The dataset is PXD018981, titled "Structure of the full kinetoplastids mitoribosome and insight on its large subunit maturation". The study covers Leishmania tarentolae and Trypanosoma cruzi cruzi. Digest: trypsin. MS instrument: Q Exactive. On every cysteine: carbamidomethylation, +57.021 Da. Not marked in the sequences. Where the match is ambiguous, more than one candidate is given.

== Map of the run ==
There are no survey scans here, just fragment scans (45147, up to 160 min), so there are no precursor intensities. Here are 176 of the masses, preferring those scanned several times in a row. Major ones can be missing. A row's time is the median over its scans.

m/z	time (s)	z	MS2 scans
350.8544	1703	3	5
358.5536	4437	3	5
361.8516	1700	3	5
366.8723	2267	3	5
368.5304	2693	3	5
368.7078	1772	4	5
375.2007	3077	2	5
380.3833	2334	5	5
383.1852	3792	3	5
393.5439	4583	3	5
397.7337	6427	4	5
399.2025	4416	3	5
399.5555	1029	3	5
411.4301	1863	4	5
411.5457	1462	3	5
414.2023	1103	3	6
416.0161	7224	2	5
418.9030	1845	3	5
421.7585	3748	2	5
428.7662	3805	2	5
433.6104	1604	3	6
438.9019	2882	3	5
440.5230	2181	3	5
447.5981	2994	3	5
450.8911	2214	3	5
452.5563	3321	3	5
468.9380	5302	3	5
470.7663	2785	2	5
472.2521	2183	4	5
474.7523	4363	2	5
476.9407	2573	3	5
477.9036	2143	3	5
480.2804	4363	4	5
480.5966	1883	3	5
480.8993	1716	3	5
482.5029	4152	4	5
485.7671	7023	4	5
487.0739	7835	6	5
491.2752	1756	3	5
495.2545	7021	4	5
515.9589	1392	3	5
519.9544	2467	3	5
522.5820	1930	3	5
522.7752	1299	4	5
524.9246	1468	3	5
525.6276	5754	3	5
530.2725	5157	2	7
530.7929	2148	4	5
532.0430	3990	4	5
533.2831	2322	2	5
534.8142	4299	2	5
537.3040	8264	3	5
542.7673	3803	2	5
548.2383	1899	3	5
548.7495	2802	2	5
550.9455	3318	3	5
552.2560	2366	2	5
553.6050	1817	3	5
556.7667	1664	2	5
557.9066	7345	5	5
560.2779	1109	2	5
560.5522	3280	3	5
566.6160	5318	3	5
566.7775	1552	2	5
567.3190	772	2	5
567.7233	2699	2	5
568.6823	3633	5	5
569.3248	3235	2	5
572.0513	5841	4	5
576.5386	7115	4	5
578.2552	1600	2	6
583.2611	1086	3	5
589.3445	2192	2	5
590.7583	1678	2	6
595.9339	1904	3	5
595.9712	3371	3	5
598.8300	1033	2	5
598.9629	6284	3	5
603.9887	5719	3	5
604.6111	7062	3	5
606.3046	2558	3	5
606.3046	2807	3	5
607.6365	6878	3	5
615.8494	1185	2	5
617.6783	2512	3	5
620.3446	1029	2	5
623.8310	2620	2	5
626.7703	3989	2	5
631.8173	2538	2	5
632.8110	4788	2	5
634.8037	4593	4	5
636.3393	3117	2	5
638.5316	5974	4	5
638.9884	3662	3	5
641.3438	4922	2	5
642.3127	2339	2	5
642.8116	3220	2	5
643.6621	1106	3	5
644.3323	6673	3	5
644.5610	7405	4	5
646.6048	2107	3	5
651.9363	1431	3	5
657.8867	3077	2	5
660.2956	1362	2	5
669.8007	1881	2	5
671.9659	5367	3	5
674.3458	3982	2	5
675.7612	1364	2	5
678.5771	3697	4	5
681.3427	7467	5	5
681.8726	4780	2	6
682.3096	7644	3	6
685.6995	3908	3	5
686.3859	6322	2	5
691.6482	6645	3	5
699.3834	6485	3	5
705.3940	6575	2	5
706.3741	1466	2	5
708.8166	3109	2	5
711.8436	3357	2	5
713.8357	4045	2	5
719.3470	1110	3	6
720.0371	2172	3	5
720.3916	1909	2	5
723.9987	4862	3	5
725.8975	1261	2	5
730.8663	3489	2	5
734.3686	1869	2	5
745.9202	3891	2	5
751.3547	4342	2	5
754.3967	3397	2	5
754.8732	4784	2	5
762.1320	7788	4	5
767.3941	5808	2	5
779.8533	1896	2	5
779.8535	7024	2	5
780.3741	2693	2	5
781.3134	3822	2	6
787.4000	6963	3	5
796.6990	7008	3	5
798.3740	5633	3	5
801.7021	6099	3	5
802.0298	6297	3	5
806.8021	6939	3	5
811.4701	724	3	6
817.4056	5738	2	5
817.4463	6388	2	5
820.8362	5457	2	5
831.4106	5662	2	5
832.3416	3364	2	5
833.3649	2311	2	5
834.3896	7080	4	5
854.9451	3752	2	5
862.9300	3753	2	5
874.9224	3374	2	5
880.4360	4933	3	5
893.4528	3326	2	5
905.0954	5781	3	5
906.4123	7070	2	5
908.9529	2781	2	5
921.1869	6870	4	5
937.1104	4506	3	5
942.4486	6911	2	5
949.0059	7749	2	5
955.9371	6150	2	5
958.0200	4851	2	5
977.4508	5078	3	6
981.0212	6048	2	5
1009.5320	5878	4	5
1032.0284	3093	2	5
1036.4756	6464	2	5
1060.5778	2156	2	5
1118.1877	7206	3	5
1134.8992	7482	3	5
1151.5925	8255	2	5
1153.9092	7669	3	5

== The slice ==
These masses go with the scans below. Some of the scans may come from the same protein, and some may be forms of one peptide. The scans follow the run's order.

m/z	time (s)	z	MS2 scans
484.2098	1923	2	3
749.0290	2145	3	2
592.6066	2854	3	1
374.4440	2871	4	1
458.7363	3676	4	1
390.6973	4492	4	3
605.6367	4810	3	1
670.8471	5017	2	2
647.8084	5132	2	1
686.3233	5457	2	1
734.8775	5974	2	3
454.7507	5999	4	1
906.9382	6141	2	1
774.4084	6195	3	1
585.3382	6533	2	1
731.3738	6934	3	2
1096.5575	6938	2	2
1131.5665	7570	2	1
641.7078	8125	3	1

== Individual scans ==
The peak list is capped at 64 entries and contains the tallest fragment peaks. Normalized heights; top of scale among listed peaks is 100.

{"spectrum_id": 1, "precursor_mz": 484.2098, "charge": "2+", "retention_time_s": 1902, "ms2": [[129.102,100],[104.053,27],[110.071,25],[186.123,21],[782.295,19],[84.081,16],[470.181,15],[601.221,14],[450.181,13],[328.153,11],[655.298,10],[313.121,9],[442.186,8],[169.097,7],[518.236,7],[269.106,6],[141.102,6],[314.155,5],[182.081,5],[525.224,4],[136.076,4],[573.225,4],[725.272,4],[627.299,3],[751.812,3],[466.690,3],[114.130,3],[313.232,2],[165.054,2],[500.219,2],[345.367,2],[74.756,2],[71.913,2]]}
Peak identities: nothing assigned
Peptide matches: not identified

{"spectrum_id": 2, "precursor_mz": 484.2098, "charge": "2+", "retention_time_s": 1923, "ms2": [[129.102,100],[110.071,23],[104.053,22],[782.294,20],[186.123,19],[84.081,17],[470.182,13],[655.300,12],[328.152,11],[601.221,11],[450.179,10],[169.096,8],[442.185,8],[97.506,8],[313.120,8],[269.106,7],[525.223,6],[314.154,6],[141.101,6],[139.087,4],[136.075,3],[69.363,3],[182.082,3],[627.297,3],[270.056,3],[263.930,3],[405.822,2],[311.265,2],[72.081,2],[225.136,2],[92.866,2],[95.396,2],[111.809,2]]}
Peak identities: nothing assigned
Peptide matches: no peptide assigned

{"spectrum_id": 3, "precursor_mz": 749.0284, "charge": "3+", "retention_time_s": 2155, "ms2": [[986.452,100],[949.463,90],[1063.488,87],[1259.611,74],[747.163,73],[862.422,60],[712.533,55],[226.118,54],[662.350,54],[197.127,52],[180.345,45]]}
Peak identities: b9 at 986.452, y9 at 949.463, y10 at 1063.488, y12 at 1259.611, y8 at 862.422, b2-NH3 at 226.118, internal PV at 197.127
Peptide matches:
1. NKDEGKNEAPVNSSNVTGQEK - tentative, 60%
2. something else - tentative, 40%
Protein: Uncharacterized protein (ECC02_011715, A0A7J6XMY2, Trypanosoma cruzi), if the peptide is right

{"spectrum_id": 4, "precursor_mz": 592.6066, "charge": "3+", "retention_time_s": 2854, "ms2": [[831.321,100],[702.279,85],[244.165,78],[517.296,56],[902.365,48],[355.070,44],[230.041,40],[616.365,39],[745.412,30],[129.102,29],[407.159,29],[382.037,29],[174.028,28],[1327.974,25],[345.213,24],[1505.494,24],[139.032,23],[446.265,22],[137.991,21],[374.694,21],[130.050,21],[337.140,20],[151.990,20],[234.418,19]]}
Peak identities: b9 at 831.321, b8 at 702.279, y2 at 244.165, y5 at 517.296, b10 at 902.365, y6 at 616.365, y7 at 745.412, y1-H2O at 129.102, b9-H2O++ at 407.159, y3 at 345.213, y4 at 446.265
Peptide matches:
1. GGRSDGGDEAEEVATTPK - firm, 99%
Protein: Uncharacterized protein (ECC02_011715, A0A7J6XMY2, Trypanosoma cruzi)

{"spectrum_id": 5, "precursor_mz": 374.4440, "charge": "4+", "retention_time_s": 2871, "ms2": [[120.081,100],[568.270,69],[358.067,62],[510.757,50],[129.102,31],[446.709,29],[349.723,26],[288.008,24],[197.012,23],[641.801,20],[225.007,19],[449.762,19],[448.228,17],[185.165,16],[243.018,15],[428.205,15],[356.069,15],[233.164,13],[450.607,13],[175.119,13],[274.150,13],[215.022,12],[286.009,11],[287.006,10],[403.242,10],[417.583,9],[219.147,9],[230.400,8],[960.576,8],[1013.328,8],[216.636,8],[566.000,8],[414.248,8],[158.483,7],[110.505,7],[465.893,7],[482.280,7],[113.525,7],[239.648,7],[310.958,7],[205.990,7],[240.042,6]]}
Peak identities: F immonium at 120.081, y9++ at 568.270, y8++ at 510.757, y7++ at 446.709, y10++ at 641.801, a2 at 185.165, y10+++ at 428.205, y1 at 175.119, y4++ at 274.150, y3++ at 216.636, y11+++ at 465.893
Peptide matches:
1. VLFDKSEEDRTR - firm, 99%
Protein: Uncharacterized protein (ECC02_011715, A0A7J6XMY2, Trypanosoma cruzi)

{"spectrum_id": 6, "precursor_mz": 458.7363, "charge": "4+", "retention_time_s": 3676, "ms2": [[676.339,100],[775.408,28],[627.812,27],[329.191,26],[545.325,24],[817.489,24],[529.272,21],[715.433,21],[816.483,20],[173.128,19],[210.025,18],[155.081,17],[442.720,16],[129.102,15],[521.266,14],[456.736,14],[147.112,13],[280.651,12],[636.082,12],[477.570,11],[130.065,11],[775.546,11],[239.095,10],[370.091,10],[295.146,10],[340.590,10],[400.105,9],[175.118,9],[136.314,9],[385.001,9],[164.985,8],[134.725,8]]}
Peak identities: y6 at 676.339, y7 at 775.408, y12++ at 627.812, y3 at 329.191, y5 at 529.272, internal GP at 155.081, y15+++ at 521.266, y8++ at 456.736, b6-H2O++ at 280.651, y1 at 175.118
Peptide matches:
1. QAALGHSGPTHVFAEGPR - good, 90%
Protein: a variant or close relative of Uncharacterized protein (ECC02_011715, A0A7J6XMY2, Trypanosoma cruzi)

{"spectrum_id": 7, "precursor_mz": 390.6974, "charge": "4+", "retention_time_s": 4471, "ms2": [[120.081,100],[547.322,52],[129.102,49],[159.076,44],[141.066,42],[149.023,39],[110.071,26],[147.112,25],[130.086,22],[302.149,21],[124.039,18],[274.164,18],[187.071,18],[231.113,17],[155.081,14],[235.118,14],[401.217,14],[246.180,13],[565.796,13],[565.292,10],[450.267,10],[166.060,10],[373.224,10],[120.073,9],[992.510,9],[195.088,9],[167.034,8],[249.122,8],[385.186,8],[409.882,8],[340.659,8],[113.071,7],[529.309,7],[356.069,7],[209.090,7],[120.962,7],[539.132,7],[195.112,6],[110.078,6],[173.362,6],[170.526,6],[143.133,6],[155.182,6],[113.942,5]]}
Peak identities: F immonium at 120.081, y5 at 547.322, y1-H2O at 129.102, a2 at 159.076, H immonium at 110.071, y1 at 147.112, y1-NH3 at 130.086, internal PGF at 302.149, y5++ at 274.164, b2 at 187.071, internal PG at 155.081, internal PH at 235.118, internal PGFV at 401.217, y2 at 246.180, y10++ isotope at 565.796, y10++ at 565.292, y4 at 450.267, y9 at 992.510, internal HG at 195.088
Peptide matches:
1. GEFPHGMKEPGFVK - firm, 99%
Protein: Uncharacterized protein (LtaPh_3032700, A0A640KMK1, Leishmania tarentolae)

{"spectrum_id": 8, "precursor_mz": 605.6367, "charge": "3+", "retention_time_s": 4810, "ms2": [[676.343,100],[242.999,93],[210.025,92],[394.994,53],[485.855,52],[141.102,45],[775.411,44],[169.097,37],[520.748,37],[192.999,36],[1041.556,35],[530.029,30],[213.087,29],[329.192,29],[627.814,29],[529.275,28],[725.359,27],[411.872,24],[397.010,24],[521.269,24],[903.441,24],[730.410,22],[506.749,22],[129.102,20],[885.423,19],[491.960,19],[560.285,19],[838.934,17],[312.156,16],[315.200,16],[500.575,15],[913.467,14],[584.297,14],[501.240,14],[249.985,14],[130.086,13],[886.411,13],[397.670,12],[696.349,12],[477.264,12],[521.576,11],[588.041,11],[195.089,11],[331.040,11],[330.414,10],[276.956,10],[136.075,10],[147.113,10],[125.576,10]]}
Compared with scan 6, the neutral mass is about 17.03 Da lighter. Recurring here: scan 6's y3, y5, y6, y7, y12++ and y15+++.
Peak identities: y6 at 676.343, y7 at 775.411, b11++ at 520.748, y3 at 329.192, y12++ at 627.814, y5 at 529.275, y15+++ at 521.269, b10 at 903.441, b10-H2O at 885.423, y11++ at 584.297, b10-NH3 at 886.411, y13++ at 696.349
Peptide matches:
1. [Gln->pyro-Glu]-QAALGHSGPTHVFAEGPR - good, 90%
Protein: a variant or close relative of Uncharacterized protein (ECC02_011715, A0A7J6XMY2, Trypanosoma cruzi)

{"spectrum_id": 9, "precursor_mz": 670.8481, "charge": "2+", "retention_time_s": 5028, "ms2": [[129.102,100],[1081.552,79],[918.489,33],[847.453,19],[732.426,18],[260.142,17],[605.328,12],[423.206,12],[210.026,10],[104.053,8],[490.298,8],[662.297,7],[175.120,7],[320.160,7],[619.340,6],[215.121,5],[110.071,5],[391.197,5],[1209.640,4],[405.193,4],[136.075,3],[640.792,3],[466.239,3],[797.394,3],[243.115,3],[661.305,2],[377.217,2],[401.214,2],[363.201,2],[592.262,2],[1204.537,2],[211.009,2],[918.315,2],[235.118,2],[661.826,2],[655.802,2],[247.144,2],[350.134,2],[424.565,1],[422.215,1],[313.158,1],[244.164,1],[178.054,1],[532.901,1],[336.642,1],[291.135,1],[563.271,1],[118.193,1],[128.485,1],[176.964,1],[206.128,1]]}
Peak identities: y9 at 1081.552, y8 at 918.489, y7 at 847.453, y6 at 732.426, b2 at 260.142, y10++ at 605.328, b3 at 423.206, M immonium at 104.053, y4 at 490.298, y1 at 175.120, y5 at 619.340, y10 at 1209.640, b3-H2O at 405.193, Y immonium at 136.075, b2-NH3 at 243.115, y3 at 377.217, internal KYA at 363.201, internal YAN[Deamidated] at 350.134
Peptide matches:
1. MKYAN[Deamidated]LELTTR - firm, 99%
Protein: Uncharacterized protein (LtaPh_3032700, A0A640KMK1, Leishmania tarentolae)

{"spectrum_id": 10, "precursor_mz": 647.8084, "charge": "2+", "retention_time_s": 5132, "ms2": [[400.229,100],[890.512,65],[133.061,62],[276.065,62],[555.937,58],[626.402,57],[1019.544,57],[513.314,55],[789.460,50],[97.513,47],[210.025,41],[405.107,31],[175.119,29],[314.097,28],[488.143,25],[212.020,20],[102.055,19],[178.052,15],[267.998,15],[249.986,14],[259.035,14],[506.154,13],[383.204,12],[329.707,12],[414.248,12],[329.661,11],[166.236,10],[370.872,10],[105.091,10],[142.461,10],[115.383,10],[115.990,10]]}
Peak identities: y3 at 400.229, y7 at 890.512, b2 at 276.065, y5 at 626.402, y8 at 1019.544, y4 at 513.314, y6 at 789.460, b3 at 405.107, y1 at 175.119, b4-H2O at 488.143, E immonium at 102.055, b4 at 506.154, y3-NH3 at 383.204
Peptide matches:
1. DCETYILPQR - firm, 99%
Protein: Uncharacterized protein (ECC02_011715, A0A7J6XMY2, Trypanosoma cruzi)

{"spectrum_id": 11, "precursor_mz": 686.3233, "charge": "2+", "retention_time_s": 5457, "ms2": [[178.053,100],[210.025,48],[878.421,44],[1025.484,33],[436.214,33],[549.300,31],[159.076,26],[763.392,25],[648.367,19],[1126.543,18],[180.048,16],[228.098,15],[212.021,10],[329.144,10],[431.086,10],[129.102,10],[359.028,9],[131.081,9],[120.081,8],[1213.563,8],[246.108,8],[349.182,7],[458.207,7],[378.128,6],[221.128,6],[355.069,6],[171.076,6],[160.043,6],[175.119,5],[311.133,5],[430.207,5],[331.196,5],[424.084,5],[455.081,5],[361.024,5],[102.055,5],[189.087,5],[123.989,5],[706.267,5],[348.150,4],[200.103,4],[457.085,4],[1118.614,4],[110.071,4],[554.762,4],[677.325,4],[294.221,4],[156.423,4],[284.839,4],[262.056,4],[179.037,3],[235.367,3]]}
Peak identities: y8 at 878.421, y9 at 1025.484, y4 at 436.214, y5 at 549.300, b2 at 159.076, y7 at 763.392, y6 at 648.367, y10 at 1126.543, b3-H2O at 228.098, b4-H2O at 329.144, a2 at 131.081, F immonium at 120.081, y11 at 1213.563, b3 at 246.108, y3 at 349.182, internal FDD at 378.128, internal ST-H2O at 171.076, y1 at 175.119, internal ST at 189.087, b7-H2O at 706.267, y10-H2O++ at 554.762, precursor-H2O++ at 677.325
Peptide matches:
1. TGSTFDDVLSSSR - firm, 99%
Protein: Uncharacterized protein (ECC02_011715, A0A7J6XMY2, Trypanosoma cruzi)

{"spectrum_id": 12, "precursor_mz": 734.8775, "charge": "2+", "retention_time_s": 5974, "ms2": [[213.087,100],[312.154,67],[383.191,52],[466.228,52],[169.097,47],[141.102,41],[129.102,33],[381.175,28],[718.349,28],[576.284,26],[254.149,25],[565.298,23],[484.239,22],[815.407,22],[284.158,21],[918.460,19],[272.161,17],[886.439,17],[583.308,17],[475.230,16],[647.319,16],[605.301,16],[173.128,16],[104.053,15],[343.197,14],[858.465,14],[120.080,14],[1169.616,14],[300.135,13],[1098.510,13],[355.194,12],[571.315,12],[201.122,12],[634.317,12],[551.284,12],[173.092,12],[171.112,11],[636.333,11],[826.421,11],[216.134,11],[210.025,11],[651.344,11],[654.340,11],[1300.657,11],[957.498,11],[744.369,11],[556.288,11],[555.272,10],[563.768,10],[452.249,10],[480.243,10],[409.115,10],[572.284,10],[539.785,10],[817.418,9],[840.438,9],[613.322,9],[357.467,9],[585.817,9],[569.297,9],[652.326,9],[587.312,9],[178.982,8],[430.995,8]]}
Peak identities: nothing assigned
Peptide matches: no confident match

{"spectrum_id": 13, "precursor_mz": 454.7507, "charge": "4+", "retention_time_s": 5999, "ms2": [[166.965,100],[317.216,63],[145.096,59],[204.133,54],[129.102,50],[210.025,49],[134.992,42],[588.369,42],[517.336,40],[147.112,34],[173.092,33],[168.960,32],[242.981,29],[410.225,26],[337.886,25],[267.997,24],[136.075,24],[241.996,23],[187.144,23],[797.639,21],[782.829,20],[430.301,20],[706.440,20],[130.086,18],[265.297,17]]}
Peak identities: y3 at 317.216, a2 at 145.096, y2 at 204.133, y1-H2O at 129.102, y6 at 588.369, y5 at 517.336, y1 at 147.112, b2 at 173.092, y4 at 430.301, y1-NH3 at 130.086
Peptide matches:
1. TAFMHNKPSTLASLLGK - good, 90%
Protein: Uncharacterized protein (ECC02_011715, A0A7J6XMY2, Trypanosoma cruzi)

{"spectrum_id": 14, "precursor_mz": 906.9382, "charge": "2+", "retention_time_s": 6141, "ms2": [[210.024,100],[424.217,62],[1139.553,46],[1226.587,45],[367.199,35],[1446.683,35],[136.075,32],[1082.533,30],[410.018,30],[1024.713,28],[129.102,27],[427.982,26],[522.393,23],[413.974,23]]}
Peak identities: b5 at 424.217, y11 at 1139.553, y12 at 1226.587, b4 at 367.199, y14 at 1446.683, Y immonium at 136.075, y10 at 1082.533
Peptide matches:
1. [Gln->pyro-Glu]-QAALGYSGPTHAFAEGPR - good, 90%
Protein: Uncharacterized protein (ECC02_011715, A0A7J6XMY2, Trypanosoma cruzi)

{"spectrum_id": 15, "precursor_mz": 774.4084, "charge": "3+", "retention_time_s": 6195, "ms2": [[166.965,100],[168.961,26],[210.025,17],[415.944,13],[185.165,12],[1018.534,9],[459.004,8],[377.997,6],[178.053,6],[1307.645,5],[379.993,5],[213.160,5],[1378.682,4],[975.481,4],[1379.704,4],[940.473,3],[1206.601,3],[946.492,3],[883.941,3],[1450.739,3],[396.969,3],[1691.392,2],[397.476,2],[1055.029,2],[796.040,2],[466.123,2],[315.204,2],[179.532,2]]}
Peak identities: a2 at 185.165, y12 at 1307.645, b2 at 213.160, y13 at 1378.682, y19++ at 975.481, y11 at 1206.601
Peptide matches:
1. IVGTAIMNAAATSTPTEGVMTRK isolated at M+1 - good, 90%
Protein: Uncharacterized protein (ECC02_011715, A0A7J6XMY2, Trypanosoma cruzi)

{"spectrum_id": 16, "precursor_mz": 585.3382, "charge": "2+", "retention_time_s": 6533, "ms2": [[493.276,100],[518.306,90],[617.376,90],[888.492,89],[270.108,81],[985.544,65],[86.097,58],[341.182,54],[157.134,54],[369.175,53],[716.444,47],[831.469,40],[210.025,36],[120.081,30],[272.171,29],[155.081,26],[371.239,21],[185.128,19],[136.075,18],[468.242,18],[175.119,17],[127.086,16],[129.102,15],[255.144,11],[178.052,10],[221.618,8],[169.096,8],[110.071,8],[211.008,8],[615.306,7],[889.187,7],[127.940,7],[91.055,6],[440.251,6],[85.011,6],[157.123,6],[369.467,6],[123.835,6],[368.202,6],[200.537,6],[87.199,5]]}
Peak identities: y9++ at 493.276, y4 at 518.306, y5 at 617.376, y8 at 888.492, internal PGD at 270.108, y9 at 985.544, L/I immonium at 86.097, a2 at 157.134, internal PGDV at 369.175, y6 at 716.444, y7 at 831.469, F immonium at 120.081, y2 at 272.171, internal PG at 155.081, y3 at 371.239, b2 at 185.128, internal PGDVV at 468.242, y1 at 175.119, internal PG-CO at 127.086, y2-NH3 at 255.144
Peptide matches:
1. ALPGDVVFVPR - firm, 99%
Protein: Uncharacterized protein (ECC02_011715, A0A7J6XMY2, Trypanosoma cruzi)

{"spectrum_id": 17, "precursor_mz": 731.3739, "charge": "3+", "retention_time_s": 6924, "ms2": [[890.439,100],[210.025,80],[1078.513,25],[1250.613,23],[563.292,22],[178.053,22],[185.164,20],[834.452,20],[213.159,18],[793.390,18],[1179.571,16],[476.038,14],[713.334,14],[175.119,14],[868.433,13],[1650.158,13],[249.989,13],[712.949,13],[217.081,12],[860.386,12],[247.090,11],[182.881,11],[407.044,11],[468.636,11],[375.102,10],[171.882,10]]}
Peak identities: y8 at 890.439, y10 at 1078.513, y12 at 1250.613, y5 at 563.292, a2 at 185.164, b2 at 213.159, y7 at 793.390, y11 at 1179.571, y1 at 175.119
Peptide matches:
1. IVGTAIMNAAATSTPTEGVMTR - good, 90%
Protein: Uncharacterized protein (ECC02_011715, A0A7J6XMY2, Trypanosoma cruzi)

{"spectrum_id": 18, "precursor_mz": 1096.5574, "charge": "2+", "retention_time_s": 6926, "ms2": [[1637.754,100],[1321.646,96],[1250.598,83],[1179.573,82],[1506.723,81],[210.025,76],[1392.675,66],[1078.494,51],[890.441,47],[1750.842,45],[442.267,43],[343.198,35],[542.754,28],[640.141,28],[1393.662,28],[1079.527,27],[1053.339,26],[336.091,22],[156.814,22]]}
Same neutral mass as scan 17, in a different charge state and at about the same time. Recurring here: that scan's y8, y11 and y12.
Peak identities: y16 at 1637.754, y13 at 1321.646, y12 at 1250.598, y11 at 1179.573, y15 at 1506.723, y14 at 1392.675, y8 at 890.441, y17 at 1750.842, b5 at 442.267, internal GTAI at 343.198
Peptide matches:
1. IVGTAIMNAAATSTPTEGVMTR - good, 90%
Protein: Uncharacterized protein (ECC02_011715, A0A7J6XMY2, Trypanosoma cruzi)

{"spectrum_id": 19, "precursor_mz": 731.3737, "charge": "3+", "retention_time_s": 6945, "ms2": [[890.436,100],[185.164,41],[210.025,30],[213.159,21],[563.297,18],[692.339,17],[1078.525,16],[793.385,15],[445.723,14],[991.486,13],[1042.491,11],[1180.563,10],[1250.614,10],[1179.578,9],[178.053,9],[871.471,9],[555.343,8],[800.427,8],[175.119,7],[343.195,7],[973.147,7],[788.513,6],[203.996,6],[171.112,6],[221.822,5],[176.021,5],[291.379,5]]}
Same precursor as scan 17 and at about the same time. Recurring here: that scan's b2, y1, y5, y7, y8, y10, y11 and y12.
Peak identities: y8 at 890.436, a2 at 185.164, b2 at 213.159, y5 at 563.297, y6 at 692.339, y10 at 1078.525, y7 at 793.385, y8++ at 445.723, y9 at 991.486, y12 at 1250.614, y11 at 1179.578, b9 at 871.471, b6 at 555.343, b8 at 800.427, y1 at 175.119, internal GTAI at 343.195
Peptide matches:
1. IVGTAIMNAAATSTPTEGVMTR - firm, 99%
Protein: Uncharacterized protein (ECC02_011715, A0A7J6XMY2, Trypanosoma cruzi)

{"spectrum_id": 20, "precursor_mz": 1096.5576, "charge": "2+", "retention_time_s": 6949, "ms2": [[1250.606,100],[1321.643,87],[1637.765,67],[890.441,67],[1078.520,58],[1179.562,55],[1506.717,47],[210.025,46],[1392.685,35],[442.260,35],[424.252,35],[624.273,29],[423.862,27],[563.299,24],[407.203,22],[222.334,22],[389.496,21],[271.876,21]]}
Same precursor as scan 18 and at about the same time. Shared peaks include that scan's b5, y8, y11, y12, y13, y14, y15 and y16.
Peak identities: y12 at 1250.606, y13 at 1321.643, y16 at 1637.765, y8 at 890.441, y10 at 1078.520, y11 at 1179.562, y15 at 1506.717, y14 at 1392.685, b5 at 442.260, b5-H2O at 424.252, y5 at 563.299, y3 at 407.203
Peptide matches:
1. IVGTAIMNAAATSTPTEGVMTR - firm, 99%
Protein: Uncharacterized protein (ECC02_011715, A0A7J6XMY2, Trypanosoma cruzi)

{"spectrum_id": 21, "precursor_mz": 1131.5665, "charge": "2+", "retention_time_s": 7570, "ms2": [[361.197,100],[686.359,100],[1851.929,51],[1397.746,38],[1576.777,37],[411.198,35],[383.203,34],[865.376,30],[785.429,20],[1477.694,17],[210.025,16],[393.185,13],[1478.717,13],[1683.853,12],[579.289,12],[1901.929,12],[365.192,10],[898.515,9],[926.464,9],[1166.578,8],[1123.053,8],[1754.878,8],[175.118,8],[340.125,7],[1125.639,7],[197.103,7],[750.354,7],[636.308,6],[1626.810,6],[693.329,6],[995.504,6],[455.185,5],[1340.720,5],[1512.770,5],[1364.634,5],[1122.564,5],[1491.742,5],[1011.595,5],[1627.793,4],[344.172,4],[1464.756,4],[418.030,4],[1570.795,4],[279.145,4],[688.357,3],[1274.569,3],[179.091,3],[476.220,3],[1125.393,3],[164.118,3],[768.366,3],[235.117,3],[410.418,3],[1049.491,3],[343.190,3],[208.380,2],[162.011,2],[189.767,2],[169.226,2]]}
Peak identities: nothing assigned
Peptide matches: no confident match

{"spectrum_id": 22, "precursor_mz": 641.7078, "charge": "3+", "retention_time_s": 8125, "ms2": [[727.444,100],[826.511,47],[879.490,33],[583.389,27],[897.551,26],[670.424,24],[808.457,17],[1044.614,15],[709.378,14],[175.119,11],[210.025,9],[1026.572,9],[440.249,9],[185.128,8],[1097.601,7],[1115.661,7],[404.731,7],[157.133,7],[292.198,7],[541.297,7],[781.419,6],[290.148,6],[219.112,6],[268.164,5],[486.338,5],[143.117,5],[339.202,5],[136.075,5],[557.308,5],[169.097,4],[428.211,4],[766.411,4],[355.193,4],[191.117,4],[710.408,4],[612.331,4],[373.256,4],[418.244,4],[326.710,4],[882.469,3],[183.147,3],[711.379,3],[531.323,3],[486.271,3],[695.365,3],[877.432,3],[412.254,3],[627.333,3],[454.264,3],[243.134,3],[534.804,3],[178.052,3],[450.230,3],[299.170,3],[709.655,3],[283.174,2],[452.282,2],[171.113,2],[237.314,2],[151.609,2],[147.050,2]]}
Peak identities: y7 at 727.444, y8 at 826.511, b10 at 879.490, y5 at 583.389, y9 at 897.551, y6 at 670.424, b9 at 808.457, y10 at 1044.614, b8 at 709.378, y1 at 175.119, b11 at 1026.572, b2 at 185.128, b12 at 1097.601, y11 at 1115.661, a2 at 157.133, y5++ at 292.198, b6 at 541.297, internal AFA at 290.148, internal AF at 219.112, internal PAV at 268.164, y4 at 486.338, internal GL-CO at 143.117, internal PAVA at 339.202, internal PAVAFA at 557.308, internal PA at 169.097, internal AF-CO at 191.117, y7-NH3 at 710.408, y3 at 373.256, y6-H2O++ at 326.710, internal PAVAF at 486.271, b5 at 412.254, internal LE at 243.134, b4 at 299.170, internal GL at 171.113
Peptide matches:
1. LAGGLEPAVAFAVGSPLVVR - firm, 99%
Protein: Uncharacterized protein (ECC02_011715, A0A7J6XMY2, Trypanosoma cruzi)

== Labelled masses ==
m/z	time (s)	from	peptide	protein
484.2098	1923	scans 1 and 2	unassigned	-
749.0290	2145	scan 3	NKDEGKNEAPVNSSNVTGQEK (uncertain)	Uncharacterized protein (A0A7J6XMY2), if the peptide is right
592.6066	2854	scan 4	GGRSDGGDEAEEVATTPK	Uncharacterized protein (A0A7J6XMY2)
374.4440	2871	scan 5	VLFDKSEEDRTR	Uncharacterized protein (A0A7J6XMY2)
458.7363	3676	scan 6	QAALGHSGPTHVFAEGPR	a variant or close relative of Uncharacterized protein (A0A7J6XMY2)
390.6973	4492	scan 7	GEFPHGMKEPGFVK	Uncharacterized protein (A0A640KMK1)
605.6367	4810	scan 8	[Gln->pyro-Glu]-QAALGHSGPTHVFAEGPR	a variant or close relative of Uncharacterized protein (A0A7J6XMY2)
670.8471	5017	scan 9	MKYAN[Deamidated]LELTTR	Uncharacterized protein (A0A640KMK1)
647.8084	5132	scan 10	DCETYILPQR	Uncharacterized protein (A0A7J6XMY2)
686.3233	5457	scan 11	TGSTFDDVLSSSR	Uncharacterized protein (A0A7J6XMY2)
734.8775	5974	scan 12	unassigned	-
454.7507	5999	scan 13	TAFMHNKPSTLASLLGK	Uncharacterized protein (A0A7J6XMY2)
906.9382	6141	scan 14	[Gln->pyro-Glu]-QAALGYSGPTHAFAEGPR	Uncharacterized protein (A0A7J6XMY2)
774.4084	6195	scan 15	IVGTAIMNAAATSTPTEGVMTRK isolated at M+1	Uncharacterized protein (A0A7J6XMY2)
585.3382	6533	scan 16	ALPGDVVFVPR	Uncharacterized protein (A0A7J6XMY2)
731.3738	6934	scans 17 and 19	IVGTAIMNAAATSTPTEGVMTR	Uncharacterized protein (A0A7J6XMY2)
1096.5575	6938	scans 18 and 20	IVGTAIMNAAATSTPTEGVMTR	Uncharacterized protein (A0A7J6XMY2)
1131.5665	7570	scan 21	unassigned	-
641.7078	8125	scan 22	LAGGLEPAVAFAVGSPLVVR	Uncharacterized protein (A0A7J6XMY2)

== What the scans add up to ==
- Scans 4, 5, 6, 8, 10, 11, 13, 14, 15, 16, 17, 18, 19, 20 and 22: 11 peptides of Uncharacterized protein (ECC02_011715, A0A7J6XMY2, Trypanosoma cruzi) or of its close relatives. Scan 3 may belong here too.
- Scans 7 and 9: 2 peptides of Uncharacterized protein (LtaPh_3032700, A0A640KMK1, Leishmania tarentolae). These scans cover residues 10-34 of its 95 residues.